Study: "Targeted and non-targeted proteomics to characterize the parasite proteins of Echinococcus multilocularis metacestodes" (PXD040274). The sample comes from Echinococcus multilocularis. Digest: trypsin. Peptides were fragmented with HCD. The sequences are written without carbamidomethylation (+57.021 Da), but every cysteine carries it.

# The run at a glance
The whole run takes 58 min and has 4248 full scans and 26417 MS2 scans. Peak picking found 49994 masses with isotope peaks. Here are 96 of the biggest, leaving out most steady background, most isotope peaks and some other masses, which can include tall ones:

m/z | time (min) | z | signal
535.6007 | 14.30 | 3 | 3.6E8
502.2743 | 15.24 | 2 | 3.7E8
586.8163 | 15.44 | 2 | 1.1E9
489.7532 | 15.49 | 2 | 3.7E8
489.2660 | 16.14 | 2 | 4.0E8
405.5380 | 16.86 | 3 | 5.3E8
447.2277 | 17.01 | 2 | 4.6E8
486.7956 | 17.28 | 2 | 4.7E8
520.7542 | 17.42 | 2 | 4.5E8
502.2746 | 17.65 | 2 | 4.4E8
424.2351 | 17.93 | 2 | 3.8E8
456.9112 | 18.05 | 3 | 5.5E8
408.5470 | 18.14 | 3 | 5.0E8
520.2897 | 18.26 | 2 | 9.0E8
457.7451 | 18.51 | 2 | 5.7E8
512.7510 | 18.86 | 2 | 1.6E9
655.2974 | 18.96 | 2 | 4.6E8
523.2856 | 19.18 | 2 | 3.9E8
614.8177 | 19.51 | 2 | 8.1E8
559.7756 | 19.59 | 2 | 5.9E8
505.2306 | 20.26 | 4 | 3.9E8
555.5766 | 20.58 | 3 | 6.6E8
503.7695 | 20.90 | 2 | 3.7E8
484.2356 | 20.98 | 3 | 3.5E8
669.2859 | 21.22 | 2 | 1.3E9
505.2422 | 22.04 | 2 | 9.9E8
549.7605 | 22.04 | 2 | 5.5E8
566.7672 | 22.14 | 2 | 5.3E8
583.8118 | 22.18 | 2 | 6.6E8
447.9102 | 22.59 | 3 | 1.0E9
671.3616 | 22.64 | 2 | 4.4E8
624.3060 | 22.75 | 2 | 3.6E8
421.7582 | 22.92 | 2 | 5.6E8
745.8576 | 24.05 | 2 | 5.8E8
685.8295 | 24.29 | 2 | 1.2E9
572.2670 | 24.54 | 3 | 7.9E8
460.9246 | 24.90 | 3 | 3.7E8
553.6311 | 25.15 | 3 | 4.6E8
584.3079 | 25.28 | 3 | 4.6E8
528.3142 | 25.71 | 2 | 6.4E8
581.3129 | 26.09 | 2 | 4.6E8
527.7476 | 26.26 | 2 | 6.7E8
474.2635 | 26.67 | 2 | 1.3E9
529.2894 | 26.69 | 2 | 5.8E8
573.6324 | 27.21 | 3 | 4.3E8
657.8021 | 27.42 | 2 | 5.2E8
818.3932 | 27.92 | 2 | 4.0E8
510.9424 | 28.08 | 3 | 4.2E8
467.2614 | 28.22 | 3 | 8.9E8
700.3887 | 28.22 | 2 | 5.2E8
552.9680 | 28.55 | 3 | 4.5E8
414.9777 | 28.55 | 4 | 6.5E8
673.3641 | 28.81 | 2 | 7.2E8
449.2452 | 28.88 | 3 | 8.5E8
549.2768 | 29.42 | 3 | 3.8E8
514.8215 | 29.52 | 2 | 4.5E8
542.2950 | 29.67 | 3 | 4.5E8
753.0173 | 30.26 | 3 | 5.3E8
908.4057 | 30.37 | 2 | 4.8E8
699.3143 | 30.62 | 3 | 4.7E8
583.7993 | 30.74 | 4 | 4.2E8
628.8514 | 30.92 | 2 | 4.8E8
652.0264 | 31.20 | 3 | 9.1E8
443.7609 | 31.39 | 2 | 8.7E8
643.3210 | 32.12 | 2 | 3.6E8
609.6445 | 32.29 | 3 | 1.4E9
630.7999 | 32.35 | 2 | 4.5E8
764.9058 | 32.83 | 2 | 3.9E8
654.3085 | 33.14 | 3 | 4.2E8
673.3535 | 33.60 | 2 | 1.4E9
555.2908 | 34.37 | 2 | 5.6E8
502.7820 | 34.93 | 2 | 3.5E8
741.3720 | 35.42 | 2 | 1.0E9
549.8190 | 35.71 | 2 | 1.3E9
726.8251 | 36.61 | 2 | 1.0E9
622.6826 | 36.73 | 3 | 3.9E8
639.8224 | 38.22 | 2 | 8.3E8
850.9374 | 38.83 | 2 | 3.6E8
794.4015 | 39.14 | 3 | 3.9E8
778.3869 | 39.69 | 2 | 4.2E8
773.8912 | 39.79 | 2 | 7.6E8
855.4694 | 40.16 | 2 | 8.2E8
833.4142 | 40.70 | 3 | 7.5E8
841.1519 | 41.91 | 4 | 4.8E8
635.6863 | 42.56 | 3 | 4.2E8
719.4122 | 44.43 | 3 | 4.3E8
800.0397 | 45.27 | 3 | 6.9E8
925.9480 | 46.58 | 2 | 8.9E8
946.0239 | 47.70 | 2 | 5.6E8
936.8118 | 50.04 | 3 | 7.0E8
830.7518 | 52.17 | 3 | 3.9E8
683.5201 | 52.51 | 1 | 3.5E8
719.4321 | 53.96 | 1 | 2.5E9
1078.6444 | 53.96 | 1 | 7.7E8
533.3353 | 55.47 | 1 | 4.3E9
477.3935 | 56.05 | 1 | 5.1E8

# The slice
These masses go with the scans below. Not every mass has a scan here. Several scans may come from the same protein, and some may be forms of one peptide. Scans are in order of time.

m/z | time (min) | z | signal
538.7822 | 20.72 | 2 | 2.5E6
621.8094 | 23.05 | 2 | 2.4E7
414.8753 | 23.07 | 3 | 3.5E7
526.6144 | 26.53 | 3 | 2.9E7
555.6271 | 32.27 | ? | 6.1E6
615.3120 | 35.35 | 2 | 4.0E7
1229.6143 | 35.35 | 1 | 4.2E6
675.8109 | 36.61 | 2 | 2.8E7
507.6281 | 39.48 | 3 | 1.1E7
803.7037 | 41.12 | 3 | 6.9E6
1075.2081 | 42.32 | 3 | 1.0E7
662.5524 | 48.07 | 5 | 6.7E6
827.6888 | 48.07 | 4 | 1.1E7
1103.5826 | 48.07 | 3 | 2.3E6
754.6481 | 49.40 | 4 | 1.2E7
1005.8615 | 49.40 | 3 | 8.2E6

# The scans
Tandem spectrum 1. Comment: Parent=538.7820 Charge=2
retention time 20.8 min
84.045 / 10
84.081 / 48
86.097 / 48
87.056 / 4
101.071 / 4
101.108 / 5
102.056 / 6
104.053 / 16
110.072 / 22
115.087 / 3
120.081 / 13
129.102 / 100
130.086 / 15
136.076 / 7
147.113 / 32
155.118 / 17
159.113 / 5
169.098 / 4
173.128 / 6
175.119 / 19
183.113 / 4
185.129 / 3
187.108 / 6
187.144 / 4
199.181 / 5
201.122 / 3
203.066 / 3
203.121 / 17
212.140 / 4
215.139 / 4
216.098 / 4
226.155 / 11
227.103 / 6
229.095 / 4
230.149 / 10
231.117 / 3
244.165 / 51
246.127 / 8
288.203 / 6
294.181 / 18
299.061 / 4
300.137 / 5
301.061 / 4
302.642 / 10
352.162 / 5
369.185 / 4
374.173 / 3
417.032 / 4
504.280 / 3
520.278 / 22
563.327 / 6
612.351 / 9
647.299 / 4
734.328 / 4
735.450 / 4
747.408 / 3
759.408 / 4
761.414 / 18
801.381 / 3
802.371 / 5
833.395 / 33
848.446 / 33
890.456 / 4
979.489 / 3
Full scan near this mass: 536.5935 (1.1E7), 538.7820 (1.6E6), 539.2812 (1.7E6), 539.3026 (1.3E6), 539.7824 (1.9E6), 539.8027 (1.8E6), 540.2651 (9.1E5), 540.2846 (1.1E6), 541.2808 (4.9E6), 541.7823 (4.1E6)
Peptide matches:
- VSMFPRDPK 99%
Matched peaks: 84.081: imm(K-NH3), 101.108: imm(K), 104.053: imm(M), 120.081: imm(F), 129.102: y1-H2O, 130.086: y1-NH3, 147.113: y1, 159.113: a2, 169.098: b2-H2O, 187.108: b2, 226.155: y2-H2O, 244.165: y2, 300.137: b3-H2O, 369.185: internal-PRD, 612.351: y5, 759.408: y6, 833.395: b7, 890.456: y7

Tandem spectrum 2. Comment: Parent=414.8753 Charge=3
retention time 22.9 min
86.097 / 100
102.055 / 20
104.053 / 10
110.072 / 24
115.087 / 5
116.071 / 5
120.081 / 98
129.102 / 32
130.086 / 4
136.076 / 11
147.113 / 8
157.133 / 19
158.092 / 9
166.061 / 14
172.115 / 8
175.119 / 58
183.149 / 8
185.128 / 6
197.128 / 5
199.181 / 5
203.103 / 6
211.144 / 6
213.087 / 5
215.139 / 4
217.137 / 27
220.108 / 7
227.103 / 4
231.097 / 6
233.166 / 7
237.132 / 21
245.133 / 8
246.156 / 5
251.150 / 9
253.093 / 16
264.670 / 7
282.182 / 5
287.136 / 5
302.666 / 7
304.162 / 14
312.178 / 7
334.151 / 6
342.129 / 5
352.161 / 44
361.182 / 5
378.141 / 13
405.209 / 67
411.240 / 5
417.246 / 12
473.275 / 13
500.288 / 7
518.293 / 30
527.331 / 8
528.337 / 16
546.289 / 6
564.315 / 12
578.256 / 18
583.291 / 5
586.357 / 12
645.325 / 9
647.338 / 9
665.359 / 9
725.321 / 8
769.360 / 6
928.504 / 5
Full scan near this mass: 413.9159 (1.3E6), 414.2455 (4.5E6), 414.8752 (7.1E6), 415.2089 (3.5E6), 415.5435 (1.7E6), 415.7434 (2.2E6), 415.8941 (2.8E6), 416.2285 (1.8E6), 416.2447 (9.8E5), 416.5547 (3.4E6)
Peptide matches:
- VHDPEFLTER 99%
Matched peaks: 86.097: imm(L/I), 102.055: imm(E), 110.072: imm(H), 120.081: imm(F), 158.092: y1-NH3, 175.119: y1, 197.128: internal-LT-H2O, 203.103: internal-TE-CO, 213.087: internal-DP, 215.139: internal-LT, 227.103: internal-PE, 231.097: internal-TE, 237.132: b2, 253.093: internal-HD, 287.136: y2-NH3, 304.162: y2, 334.151: b3-H2O, 342.129: internal-DPE, 352.161: b3, 405.209: y3, 500.288: y4-H2O, 518.293: y4, 578.256: b5, 665.359: y5, 725.321: b6

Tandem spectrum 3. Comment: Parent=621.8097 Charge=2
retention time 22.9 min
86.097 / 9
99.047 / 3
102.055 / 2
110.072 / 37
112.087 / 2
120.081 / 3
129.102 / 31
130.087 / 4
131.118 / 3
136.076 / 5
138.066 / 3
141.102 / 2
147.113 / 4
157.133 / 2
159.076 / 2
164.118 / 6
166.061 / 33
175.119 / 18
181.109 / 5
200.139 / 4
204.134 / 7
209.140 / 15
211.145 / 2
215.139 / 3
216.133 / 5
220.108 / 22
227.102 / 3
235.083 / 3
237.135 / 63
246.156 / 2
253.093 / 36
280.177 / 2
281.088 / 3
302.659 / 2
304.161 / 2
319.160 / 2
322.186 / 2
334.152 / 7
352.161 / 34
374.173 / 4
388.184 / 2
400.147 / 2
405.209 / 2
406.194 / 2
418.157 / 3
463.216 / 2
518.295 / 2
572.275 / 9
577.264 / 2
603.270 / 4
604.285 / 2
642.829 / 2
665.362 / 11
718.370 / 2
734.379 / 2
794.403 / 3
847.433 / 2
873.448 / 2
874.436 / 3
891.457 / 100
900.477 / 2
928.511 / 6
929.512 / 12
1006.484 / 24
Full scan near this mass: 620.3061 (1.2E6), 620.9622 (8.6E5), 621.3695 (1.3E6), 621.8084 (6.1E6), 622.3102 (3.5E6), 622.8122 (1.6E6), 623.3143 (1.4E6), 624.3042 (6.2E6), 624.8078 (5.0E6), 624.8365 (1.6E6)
The same neutral mass as scan 2, at another charge and at about the same time. Recurring here: scan 2's b2, b3, y1, y2, y3, y4 and y5.
Peptide matches:
- VHDPEFLTER 99%
Matched peaks: 86.097: imm(L/I), 102.055: imm(E), 110.072: imm(H), 112.087: imm(R-NH3), 120.081: imm(F), 175.119: y1, 209.140: a2, 215.139: internal-LT, 227.102: internal-PE, 237.135: b2, 253.093: internal-HD, 304.161: y2, 334.152: b3-H2O, 352.161: b3, 374.173: internal-PEF, 388.184: y3-NH3, 405.209: y3, 518.295: y4, 572.275: y9^2+, 665.362: y5, 794.403: y6, 873.448: y7-H2O, 874.436: y7-NH3, 891.457: y7, 1006.484: y8

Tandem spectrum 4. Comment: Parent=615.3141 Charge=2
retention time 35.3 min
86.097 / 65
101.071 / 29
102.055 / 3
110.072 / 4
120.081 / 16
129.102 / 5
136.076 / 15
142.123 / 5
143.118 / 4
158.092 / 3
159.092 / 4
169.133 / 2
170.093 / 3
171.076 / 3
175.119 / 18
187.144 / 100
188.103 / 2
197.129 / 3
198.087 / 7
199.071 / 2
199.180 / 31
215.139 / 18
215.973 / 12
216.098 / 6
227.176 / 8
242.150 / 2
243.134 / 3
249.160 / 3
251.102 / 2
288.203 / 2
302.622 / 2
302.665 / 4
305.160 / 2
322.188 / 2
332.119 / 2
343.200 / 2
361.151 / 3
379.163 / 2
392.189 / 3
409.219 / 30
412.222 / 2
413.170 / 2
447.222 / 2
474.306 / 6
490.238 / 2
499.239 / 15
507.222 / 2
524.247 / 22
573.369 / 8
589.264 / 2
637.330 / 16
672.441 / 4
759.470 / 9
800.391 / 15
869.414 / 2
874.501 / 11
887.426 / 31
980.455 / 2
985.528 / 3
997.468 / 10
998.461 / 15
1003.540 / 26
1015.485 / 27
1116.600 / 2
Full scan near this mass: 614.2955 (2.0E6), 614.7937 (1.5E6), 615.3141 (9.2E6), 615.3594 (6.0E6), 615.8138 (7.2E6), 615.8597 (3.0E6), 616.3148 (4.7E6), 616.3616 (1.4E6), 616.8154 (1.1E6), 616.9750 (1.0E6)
Peptide matches:
- TIQSYIDSFR 99%
Matched peaks: 86.097: imm(L/I), 101.071: imm(Q), 120.081: imm(F), 136.076: imm(Y), 158.092: y1-NH3, 175.119: y1, 187.144: a2, 188.103: internal-QS-CO, 197.129: b2-H2O, 198.087: internal-QS-H2O, 215.139: b2, 216.098: internal-QS, 242.150: internal-IQ, 251.102: internal-SY, 305.160: y2-NH3, 322.188: y2, 343.200: b3, 361.151: internal-QSY-H2O, 379.163: internal-QSY, 392.189: y3-NH3, 409.219: y3, 412.222: b4-H2O, 499.239: y8-H2O^2+, 507.222: y4-NH3, 524.247: y4, 637.330: y5, 800.391: y6, 869.414: y7-H2O, 887.426: y7, 997.468: y8-H2O, 998.461: y8-NH3, 1015.485: y8

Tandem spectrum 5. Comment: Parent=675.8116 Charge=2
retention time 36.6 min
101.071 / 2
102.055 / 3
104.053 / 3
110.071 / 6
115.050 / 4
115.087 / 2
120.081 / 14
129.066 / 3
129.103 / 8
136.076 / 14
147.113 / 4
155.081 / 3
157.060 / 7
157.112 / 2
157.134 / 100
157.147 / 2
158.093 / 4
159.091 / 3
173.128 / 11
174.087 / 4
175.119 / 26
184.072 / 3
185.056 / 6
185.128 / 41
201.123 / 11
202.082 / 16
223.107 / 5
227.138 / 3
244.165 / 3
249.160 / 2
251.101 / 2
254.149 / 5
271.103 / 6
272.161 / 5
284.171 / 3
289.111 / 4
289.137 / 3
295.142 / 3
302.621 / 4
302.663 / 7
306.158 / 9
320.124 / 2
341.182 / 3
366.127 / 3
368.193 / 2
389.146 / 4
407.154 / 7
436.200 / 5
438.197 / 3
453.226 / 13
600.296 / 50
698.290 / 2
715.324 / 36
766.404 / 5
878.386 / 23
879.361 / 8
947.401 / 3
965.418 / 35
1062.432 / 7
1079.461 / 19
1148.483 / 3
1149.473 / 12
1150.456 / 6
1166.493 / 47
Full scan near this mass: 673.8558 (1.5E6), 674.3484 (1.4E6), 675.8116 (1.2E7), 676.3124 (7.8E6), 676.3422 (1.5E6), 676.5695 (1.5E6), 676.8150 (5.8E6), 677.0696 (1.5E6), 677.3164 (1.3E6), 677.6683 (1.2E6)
Peptide matches:
- ALSNSYDFFMR 99%
Matched peaks: 104.053: imm(M), 120.081: imm(F), 136.076: imm(Y), 157.134: a2, 158.093: y1-NH3, 173.128: internal-LS-CO, 174.087: internal-SN-CO, 175.119: y1, 184.072: internal-SN-H2O, 185.128: b2, 201.123: internal-LS, 202.082: internal-SN, 223.107: internal-SY-CO, 244.165: a3, 251.101: internal-SY, 254.149: b3-H2O, 272.161: b3, 295.142: internal-FF, 306.158: y2, 366.127: internal-SYD, 368.193: b4-H2O, 436.200: y3-NH3, 453.226: y3, 600.296: y4, 698.290: y5-NH3, 715.324: y5, 878.386: y6, 947.401: y7-H2O, 965.418: y7, 1062.432: y8-NH3, 1079.461: y8, 1148.483: y9-H2O, 1149.473: y9-NH3, 1166.493: y9

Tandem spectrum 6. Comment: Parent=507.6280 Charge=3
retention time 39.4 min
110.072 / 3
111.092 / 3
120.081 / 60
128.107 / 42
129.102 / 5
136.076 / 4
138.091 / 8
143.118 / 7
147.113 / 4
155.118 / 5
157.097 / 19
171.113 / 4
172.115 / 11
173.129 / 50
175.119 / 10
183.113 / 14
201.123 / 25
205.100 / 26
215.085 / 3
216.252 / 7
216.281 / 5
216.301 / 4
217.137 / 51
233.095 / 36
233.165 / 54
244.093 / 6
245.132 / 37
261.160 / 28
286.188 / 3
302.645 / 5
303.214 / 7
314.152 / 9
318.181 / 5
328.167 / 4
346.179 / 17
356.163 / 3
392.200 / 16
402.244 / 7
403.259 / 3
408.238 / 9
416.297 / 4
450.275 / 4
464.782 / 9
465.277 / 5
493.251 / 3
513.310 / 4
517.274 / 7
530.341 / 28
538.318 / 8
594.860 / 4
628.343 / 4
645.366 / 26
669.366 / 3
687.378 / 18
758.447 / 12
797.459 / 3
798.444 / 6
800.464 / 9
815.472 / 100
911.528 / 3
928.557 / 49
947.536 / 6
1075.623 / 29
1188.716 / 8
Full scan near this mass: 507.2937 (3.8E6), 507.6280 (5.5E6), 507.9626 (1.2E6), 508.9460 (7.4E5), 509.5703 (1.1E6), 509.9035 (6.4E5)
Peptide matches:
- VTMLFLGLDNIRK selected as M+1 99%
Matched peaks: 120.081: imm(F), 129.102: y1-H2O, 143.118: internal-LG-CO, 147.113: y1, 171.113: internal-LG, 173.129: a2, 183.113: b2-H2O, 201.123: b2, 205.100: internal-TM-CO, 215.085: internal-TM-H2O, 217.137: internal-ML-CO, 233.095: internal-TM, 233.165: internal-LF-CO, 245.132: internal-ML, 261.160: internal-LF, 286.188: y2-NH3, 303.214: y2, 314.152: b3-H2O, 318.181: internal-FLG, 328.167: internal-TML-H2O, 346.179: internal-TML, 392.200: internal-MLF, 408.238: y7^2+, 416.297: y3, 464.782: y8^2+, 493.251: internal-TMLF, 513.310: y4-NH3, 530.341: y4, 538.318: y9^2+, 594.860: y10^2+, 628.343: y5-NH3, 645.366: y5, 687.378: b12^2+, 758.447: y6, 797.459: y7-H2O, 798.444: y7-NH3, 815.472: y7, 911.528: y8-NH3, 928.557: y8, 1075.623: y9, 1188.716: y10

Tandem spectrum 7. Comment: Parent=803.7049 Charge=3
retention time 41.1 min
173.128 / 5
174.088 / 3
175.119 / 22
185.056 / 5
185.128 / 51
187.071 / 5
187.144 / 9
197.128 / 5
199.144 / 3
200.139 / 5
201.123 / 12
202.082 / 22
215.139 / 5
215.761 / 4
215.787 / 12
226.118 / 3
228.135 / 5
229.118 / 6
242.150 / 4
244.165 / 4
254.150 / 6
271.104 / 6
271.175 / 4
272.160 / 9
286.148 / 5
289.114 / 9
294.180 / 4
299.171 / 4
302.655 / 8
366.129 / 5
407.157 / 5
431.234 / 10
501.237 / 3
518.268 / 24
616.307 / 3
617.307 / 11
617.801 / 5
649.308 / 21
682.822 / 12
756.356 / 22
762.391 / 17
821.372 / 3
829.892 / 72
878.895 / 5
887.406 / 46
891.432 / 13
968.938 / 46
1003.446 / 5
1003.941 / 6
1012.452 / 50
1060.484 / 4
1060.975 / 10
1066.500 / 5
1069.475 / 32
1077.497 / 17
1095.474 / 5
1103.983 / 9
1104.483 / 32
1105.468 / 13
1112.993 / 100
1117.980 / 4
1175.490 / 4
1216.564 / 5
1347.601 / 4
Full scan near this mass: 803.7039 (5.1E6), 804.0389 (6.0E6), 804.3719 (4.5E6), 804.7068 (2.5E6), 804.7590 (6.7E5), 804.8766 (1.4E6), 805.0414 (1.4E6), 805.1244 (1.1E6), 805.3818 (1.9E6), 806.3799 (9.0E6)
Against scan 5, this peptide measures about 1058.48 Da heavier. The peaks in common include that scan's b2, b3 and y1.
Peptide matches:
- ALSNSYDFFMRGEEIMSGAQR 99%
Matched peaks: 173.128: internal-LS-CO, 174.088: internal-SN-CO, 175.119: y1, 185.128: b2, 187.071: internal-GE, 201.123: internal-LS, 202.082: internal-SN, 244.165: a3, 254.150: b3-H2O, 271.104: internal-SNS-H2O, 272.160: b3, 286.148: y2-NH3, 289.114: internal-SNS, 366.129: internal-SYD, 431.234: y4, 501.237: y5-NH3, 518.268: y5, 617.307: y11^2+, 649.308: y6, 682.822: y12^2+, 756.356: y13^2+, 762.391: y7, 821.372: y14-NH3^2+, 829.892: y14^2+, 878.895: y15-NH3^2+, 887.406: y15^2+, 891.432: y8, 968.938: y16^2+, 1003.446: y9-NH3, 1003.941: y17-NH3^2+, 1012.452: y17^2+, 1069.475: y18^2+, 1077.497: y10, 1103.983: y19-H2O^2+, 1104.483: y19-NH3^2+, 1112.993: y19^2+, 1216.564: y11-NH3, 1347.601: y12-NH3

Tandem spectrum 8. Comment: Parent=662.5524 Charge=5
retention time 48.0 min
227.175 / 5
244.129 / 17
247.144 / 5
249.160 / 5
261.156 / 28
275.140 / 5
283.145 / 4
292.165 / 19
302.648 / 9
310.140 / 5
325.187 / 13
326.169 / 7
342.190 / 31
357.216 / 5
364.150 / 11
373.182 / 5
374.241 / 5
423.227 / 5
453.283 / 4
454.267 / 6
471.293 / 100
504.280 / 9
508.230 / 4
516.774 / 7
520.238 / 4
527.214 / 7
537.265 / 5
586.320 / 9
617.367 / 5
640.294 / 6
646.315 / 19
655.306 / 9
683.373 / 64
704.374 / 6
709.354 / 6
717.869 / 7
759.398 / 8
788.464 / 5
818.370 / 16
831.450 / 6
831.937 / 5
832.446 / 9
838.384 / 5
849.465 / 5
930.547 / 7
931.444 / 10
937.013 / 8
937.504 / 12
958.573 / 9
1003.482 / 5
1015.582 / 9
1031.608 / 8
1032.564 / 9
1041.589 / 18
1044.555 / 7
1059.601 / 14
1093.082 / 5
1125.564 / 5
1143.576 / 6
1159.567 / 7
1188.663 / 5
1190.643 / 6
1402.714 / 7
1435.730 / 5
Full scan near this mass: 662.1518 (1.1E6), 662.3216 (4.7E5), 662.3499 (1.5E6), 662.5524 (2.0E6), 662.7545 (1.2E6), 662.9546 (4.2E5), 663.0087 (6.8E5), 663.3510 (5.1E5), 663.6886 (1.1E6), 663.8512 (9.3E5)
Peptide matches:
- YKTDFYILDKFPLAIRPFYTMPDPLNK selected as M+2 99%
Matched peaks: 227.175: internal-IL, 244.129: y2-NH3, 261.156: y2, 275.140: b2-NH3, 292.165: b2, 310.140: internal-PDP, 325.187: internal-PLN, 326.169: internal-DPL, 342.190: y6^2+, 357.216: y3-NH3, 364.150: internal-TDF, 374.241: y3, 423.227: internal-PDPL, 453.283: y4-H2O, 454.267: y4-NH3, 471.293: y4, 504.280: internal-LDKF, 527.214: internal-TDFY, 537.265: internal-PDPLN, 586.320: y5, 655.306: b5, 683.373: y6, 709.354: b11-NH3^2+, 717.869: b11^2+, 818.370: b6, 831.937: y14^2+, 832.446: y14^2+ isotope, 931.444: b7, 937.013: y16^2+, 1032.564: b17-H2O^2+, 1041.589: b17^2+, 1159.567: b9

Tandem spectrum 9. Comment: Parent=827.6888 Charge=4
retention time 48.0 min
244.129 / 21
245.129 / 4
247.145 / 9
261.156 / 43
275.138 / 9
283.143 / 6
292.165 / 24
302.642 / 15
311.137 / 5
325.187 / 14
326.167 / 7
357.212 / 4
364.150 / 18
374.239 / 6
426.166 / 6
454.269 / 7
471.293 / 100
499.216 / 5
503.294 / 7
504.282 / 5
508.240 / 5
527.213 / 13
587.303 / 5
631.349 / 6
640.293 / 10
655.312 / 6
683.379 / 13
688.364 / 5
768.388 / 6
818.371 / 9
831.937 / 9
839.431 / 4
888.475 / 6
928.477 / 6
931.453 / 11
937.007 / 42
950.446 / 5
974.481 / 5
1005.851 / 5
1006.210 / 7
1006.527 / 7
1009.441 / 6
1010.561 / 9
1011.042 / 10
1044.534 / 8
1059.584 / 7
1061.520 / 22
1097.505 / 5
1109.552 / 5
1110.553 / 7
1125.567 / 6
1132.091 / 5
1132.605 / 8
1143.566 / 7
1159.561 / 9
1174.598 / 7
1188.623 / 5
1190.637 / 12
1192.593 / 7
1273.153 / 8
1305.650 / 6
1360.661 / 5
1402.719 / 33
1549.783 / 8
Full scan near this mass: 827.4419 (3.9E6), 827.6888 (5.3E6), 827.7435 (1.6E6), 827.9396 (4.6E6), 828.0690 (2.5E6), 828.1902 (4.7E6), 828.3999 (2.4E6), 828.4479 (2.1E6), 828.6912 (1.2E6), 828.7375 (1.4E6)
Peptide matches:
- YKTDFYILDKFPLAIRPFYTMPDPLNK selected as M+1 99%
Matched peaks: 244.129: y2-NH3, 245.129: internal-FP, 261.156: y2, 275.138: b2-NH3, 283.143: internal-FY-CO, 292.165: b2, 311.137: internal-FY, 325.187: internal-PLN, 357.212: y3-NH3, 364.150: internal-TDF, 374.239: y3, 426.166: internal-DFY, 454.269: y4-NH3, 471.293: y4, 504.282: internal-LDKF, 508.240: b4, 527.213: internal-TDFY, 655.312: b5, 683.379: y6, 818.371: b6, 831.937: y14^2+, 888.475: y15^2+, 928.477: y16-NH3^2+, 931.453: b7, 937.007: y16^2+, 1005.851: y25^3+, 1044.534: b8, 1132.091: y19^2+, 1159.561: b9, 1188.623: y20^2+

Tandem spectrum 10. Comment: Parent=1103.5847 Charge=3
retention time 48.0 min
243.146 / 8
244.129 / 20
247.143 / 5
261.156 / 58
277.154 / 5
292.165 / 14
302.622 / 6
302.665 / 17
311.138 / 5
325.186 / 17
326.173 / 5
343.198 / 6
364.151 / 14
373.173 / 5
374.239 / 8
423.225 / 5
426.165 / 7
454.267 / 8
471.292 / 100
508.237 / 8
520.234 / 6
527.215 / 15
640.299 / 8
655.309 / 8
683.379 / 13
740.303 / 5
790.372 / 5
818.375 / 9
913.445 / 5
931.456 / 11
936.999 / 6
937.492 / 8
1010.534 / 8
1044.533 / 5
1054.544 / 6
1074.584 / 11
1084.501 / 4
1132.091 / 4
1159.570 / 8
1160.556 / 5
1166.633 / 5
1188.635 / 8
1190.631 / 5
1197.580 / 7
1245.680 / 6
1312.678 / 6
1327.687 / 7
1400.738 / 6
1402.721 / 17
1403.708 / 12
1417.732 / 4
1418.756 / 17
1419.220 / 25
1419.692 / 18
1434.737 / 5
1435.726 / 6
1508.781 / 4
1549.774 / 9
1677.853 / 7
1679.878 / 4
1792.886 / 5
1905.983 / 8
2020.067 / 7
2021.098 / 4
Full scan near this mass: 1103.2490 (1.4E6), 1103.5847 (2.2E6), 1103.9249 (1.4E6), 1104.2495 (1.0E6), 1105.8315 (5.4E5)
Peptide matches:
- YKTDFYILDKFPLAIRPFYTMPDPLNK selected as M+2 99%
Matched peaks: 243.146: y2-H2O, 244.129: y2-NH3, 261.156: y2, 277.154: internal-YI, 292.165: b2, 311.138: internal-FY, 325.186: internal-PLN, 326.173: internal-DPL, 364.151: internal-TDF, 374.239: y3, 423.225: internal-PDPL, 426.165: internal-DFY, 454.267: y4-NH3, 471.292: y4, 508.237: b4, 527.215: internal-TDFY, 655.309: b5, 683.379: y6, 790.372: a6, 818.375: b6, 913.445: b7-H2O, 931.456: b7, 936.999: y16^2+, 937.492: y16^2+ isotope, 1010.534: y17^2+, 1044.533: b8, 1074.584: y18^2+, 1132.091: y19^2+, 1159.570: b9, 1188.635: y20^2+, 1312.678: b21^2+, 1417.732: b11-NH3, 1434.737: b11, 2020.067: y17

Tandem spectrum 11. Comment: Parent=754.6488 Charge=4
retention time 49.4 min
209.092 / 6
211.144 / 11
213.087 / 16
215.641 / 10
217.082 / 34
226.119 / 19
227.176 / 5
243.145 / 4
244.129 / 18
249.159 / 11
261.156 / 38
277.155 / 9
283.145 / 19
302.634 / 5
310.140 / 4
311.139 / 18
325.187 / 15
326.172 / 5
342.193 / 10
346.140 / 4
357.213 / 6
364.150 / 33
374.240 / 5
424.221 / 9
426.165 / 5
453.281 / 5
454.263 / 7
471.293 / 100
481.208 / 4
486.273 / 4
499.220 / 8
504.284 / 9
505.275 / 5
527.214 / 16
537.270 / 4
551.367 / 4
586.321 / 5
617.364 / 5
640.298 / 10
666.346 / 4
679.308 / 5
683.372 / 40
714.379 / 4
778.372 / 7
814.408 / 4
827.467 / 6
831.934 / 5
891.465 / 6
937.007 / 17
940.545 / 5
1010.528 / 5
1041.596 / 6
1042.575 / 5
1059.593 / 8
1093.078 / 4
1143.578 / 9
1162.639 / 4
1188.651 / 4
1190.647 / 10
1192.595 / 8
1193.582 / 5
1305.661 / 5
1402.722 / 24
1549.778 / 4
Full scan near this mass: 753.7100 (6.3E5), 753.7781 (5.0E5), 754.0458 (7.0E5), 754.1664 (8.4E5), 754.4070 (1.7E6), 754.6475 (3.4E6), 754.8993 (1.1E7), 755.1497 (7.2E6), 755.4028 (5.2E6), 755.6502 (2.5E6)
Peptide matches:
- TDFYILDKFPLAIRPFYTMPDPLNK 99%
Matched peaks: 211.144: internal-PL, 213.087: internal-PD, 217.082: b2, 227.176: internal-IL, 243.145: y2-H2O, 244.129: y2-NH3, 249.159: internal-YI-CO, 261.156: y2, 277.155: internal-YI, 283.145: internal-FY-CO, 310.140: internal-PDP, 311.139: internal-FY, 325.187: internal-PLN, 326.172: internal-DPL, 342.193: y6^2+, 346.140: b3-H2O, 357.213: y3-NH3, 364.150: b3, 374.240: y3, 424.221: internal-FYI, 426.165: internal-DFY, 453.281: y4-H2O, 454.263: y4-NH3, 471.293: y4, 499.220: a4, 504.284: internal-LDKF, 527.214: b4, 537.270: internal-PDPLN, 551.367: internal-PLAIR, 586.321: y5, 640.298: b5, 666.346: y6-NH3, 683.372: y6, 814.408: y7, 831.934: y14^2+, 937.007: y16^2+, 1093.078: b18-NH3^2+, 1143.578: b9, 1188.651: y20^2+

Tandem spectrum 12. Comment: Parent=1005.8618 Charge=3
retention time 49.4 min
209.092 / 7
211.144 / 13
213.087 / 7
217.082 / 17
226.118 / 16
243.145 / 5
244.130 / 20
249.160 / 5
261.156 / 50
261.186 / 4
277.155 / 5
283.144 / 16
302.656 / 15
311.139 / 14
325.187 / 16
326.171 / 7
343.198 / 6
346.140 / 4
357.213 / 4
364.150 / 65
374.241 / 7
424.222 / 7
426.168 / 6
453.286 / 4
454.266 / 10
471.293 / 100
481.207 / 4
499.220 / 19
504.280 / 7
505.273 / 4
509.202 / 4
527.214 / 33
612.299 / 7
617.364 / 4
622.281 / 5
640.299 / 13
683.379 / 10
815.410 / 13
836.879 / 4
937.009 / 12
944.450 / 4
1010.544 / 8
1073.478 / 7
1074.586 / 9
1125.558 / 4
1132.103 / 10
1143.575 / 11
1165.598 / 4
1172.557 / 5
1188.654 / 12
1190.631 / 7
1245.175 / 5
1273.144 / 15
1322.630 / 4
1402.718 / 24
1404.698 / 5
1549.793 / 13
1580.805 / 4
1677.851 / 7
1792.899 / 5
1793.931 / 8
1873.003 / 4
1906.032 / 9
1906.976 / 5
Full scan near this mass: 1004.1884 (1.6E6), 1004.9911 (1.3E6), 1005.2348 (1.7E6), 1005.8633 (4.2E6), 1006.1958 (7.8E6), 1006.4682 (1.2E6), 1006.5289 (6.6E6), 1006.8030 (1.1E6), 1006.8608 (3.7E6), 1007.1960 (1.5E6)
Same neutral mass as scan 11, at another charge and at about the same time. The peaks in common include scan 11's b5, b9, y2, y3, y4, y6, y16^2+ and y20^2+.
Peptide matches:
- TDFYILDKFPLAIRPFYTMPDPLNK 99%
Matched peaks: 211.144: internal-PL, 213.087: internal-PD, 217.082: b2, 243.145: y2-H2O, 244.130: y2-NH3, 249.160: internal-YI-CO, 261.156: y2, 277.155: internal-YI, 283.144: internal-FY-CO, 311.139: internal-FY, 325.187: internal-PLN, 326.171: internal-DPL, 346.140: b3-H2O, 357.213: y3-NH3, 364.150: b3, 374.241: y3, 424.222: internal-FYI, 426.168: internal-DFY, 453.286: y4-H2O, 454.266: y4-NH3, 471.293: y4, 499.220: a4, 504.280: internal-LDKF, 509.202: b4-H2O, 527.214: b4, 612.299: b10-NH3^2+, 622.281: b5-H2O, 640.299: b5, 683.379: y6, 937.009: y16^2+, 1010.544: y17^2+, 1074.586: y18^2+, 1125.558: b9-H2O, 1132.103: y19^2+, 1143.575: b9, 1188.654: y20^2+, 1245.175: y21^2+, 1273.144: b21^2+, 1873.003: y16

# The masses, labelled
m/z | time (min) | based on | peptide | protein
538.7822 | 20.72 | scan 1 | VSMFPRDPK | Aspartate--tRNA ligase, cytoplasmic (A0A068YAA8)
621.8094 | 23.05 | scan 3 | VHDPEFLTER | Aspartate--tRNA ligase, cytoplasmic (A0A068YAA8)
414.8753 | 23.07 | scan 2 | VHDPEFLTER | Aspartate--tRNA ligase, cytoplasmic (A0A068YAA8)
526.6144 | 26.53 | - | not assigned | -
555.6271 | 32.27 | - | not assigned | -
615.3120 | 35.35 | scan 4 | TIQSYIDSFR | Aspartate--tRNA ligase, cytoplasmic (A0A068YAA8)
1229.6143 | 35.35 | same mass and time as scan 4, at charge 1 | TIQSYIDSFR | Aspartate--tRNA ligase, cytoplasmic (A0A068YAA8)
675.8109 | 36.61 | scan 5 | ALSNSYDFFMR | Aspartate--tRNA ligase, cytoplasmic (A0A068YAA8)
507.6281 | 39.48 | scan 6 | VTMLFLGLDNIRK selected as M+1 | Aspartate--tRNA ligase, cytoplasmic (A0A068YAA8)
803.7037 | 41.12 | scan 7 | ALSNSYDFFMRGEEIMSGAQR | Aspartate--tRNA ligase, cytoplasmic (A0A068YAA8)
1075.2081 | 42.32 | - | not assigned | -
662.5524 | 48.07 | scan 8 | YKTDFYILDKFPLAIRPFYTMPDPLNK selected as M+2 | Aspartate--tRNA ligase, cytoplasmic (A0A068YAA8)
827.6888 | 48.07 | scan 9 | YKTDFYILDKFPLAIRPFYTMPDPLNK selected as M+1 | Aspartate--tRNA ligase, cytoplasmic (A0A068YAA8)
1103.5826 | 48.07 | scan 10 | YKTDFYILDKFPLAIRPFYTMPDPLNK selected as M+2 | Aspartate--tRNA ligase, cytoplasmic (A0A068YAA8)
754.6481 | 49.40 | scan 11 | TDFYILDKFPLAIRPFYTMPDPLNK | Aspartate--tRNA ligase, cytoplasmic (A0A068YAA8)
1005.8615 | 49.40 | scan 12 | TDFYILDKFPLAIRPFYTMPDPLNK | Aspartate--tRNA ligase, cytoplasmic (A0A068YAA8)

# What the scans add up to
- Scans 1, 2, 3, 4, 5, 6, 7, 8, 9, 10, 11 and 12: 8 peptides of Aspartate--tRNA ligase, cytoplasmic (EmuJ_000777100, A0A068YAA8). These scans cover residues 397-454, 464-473 and 489-510 of its 514 residues.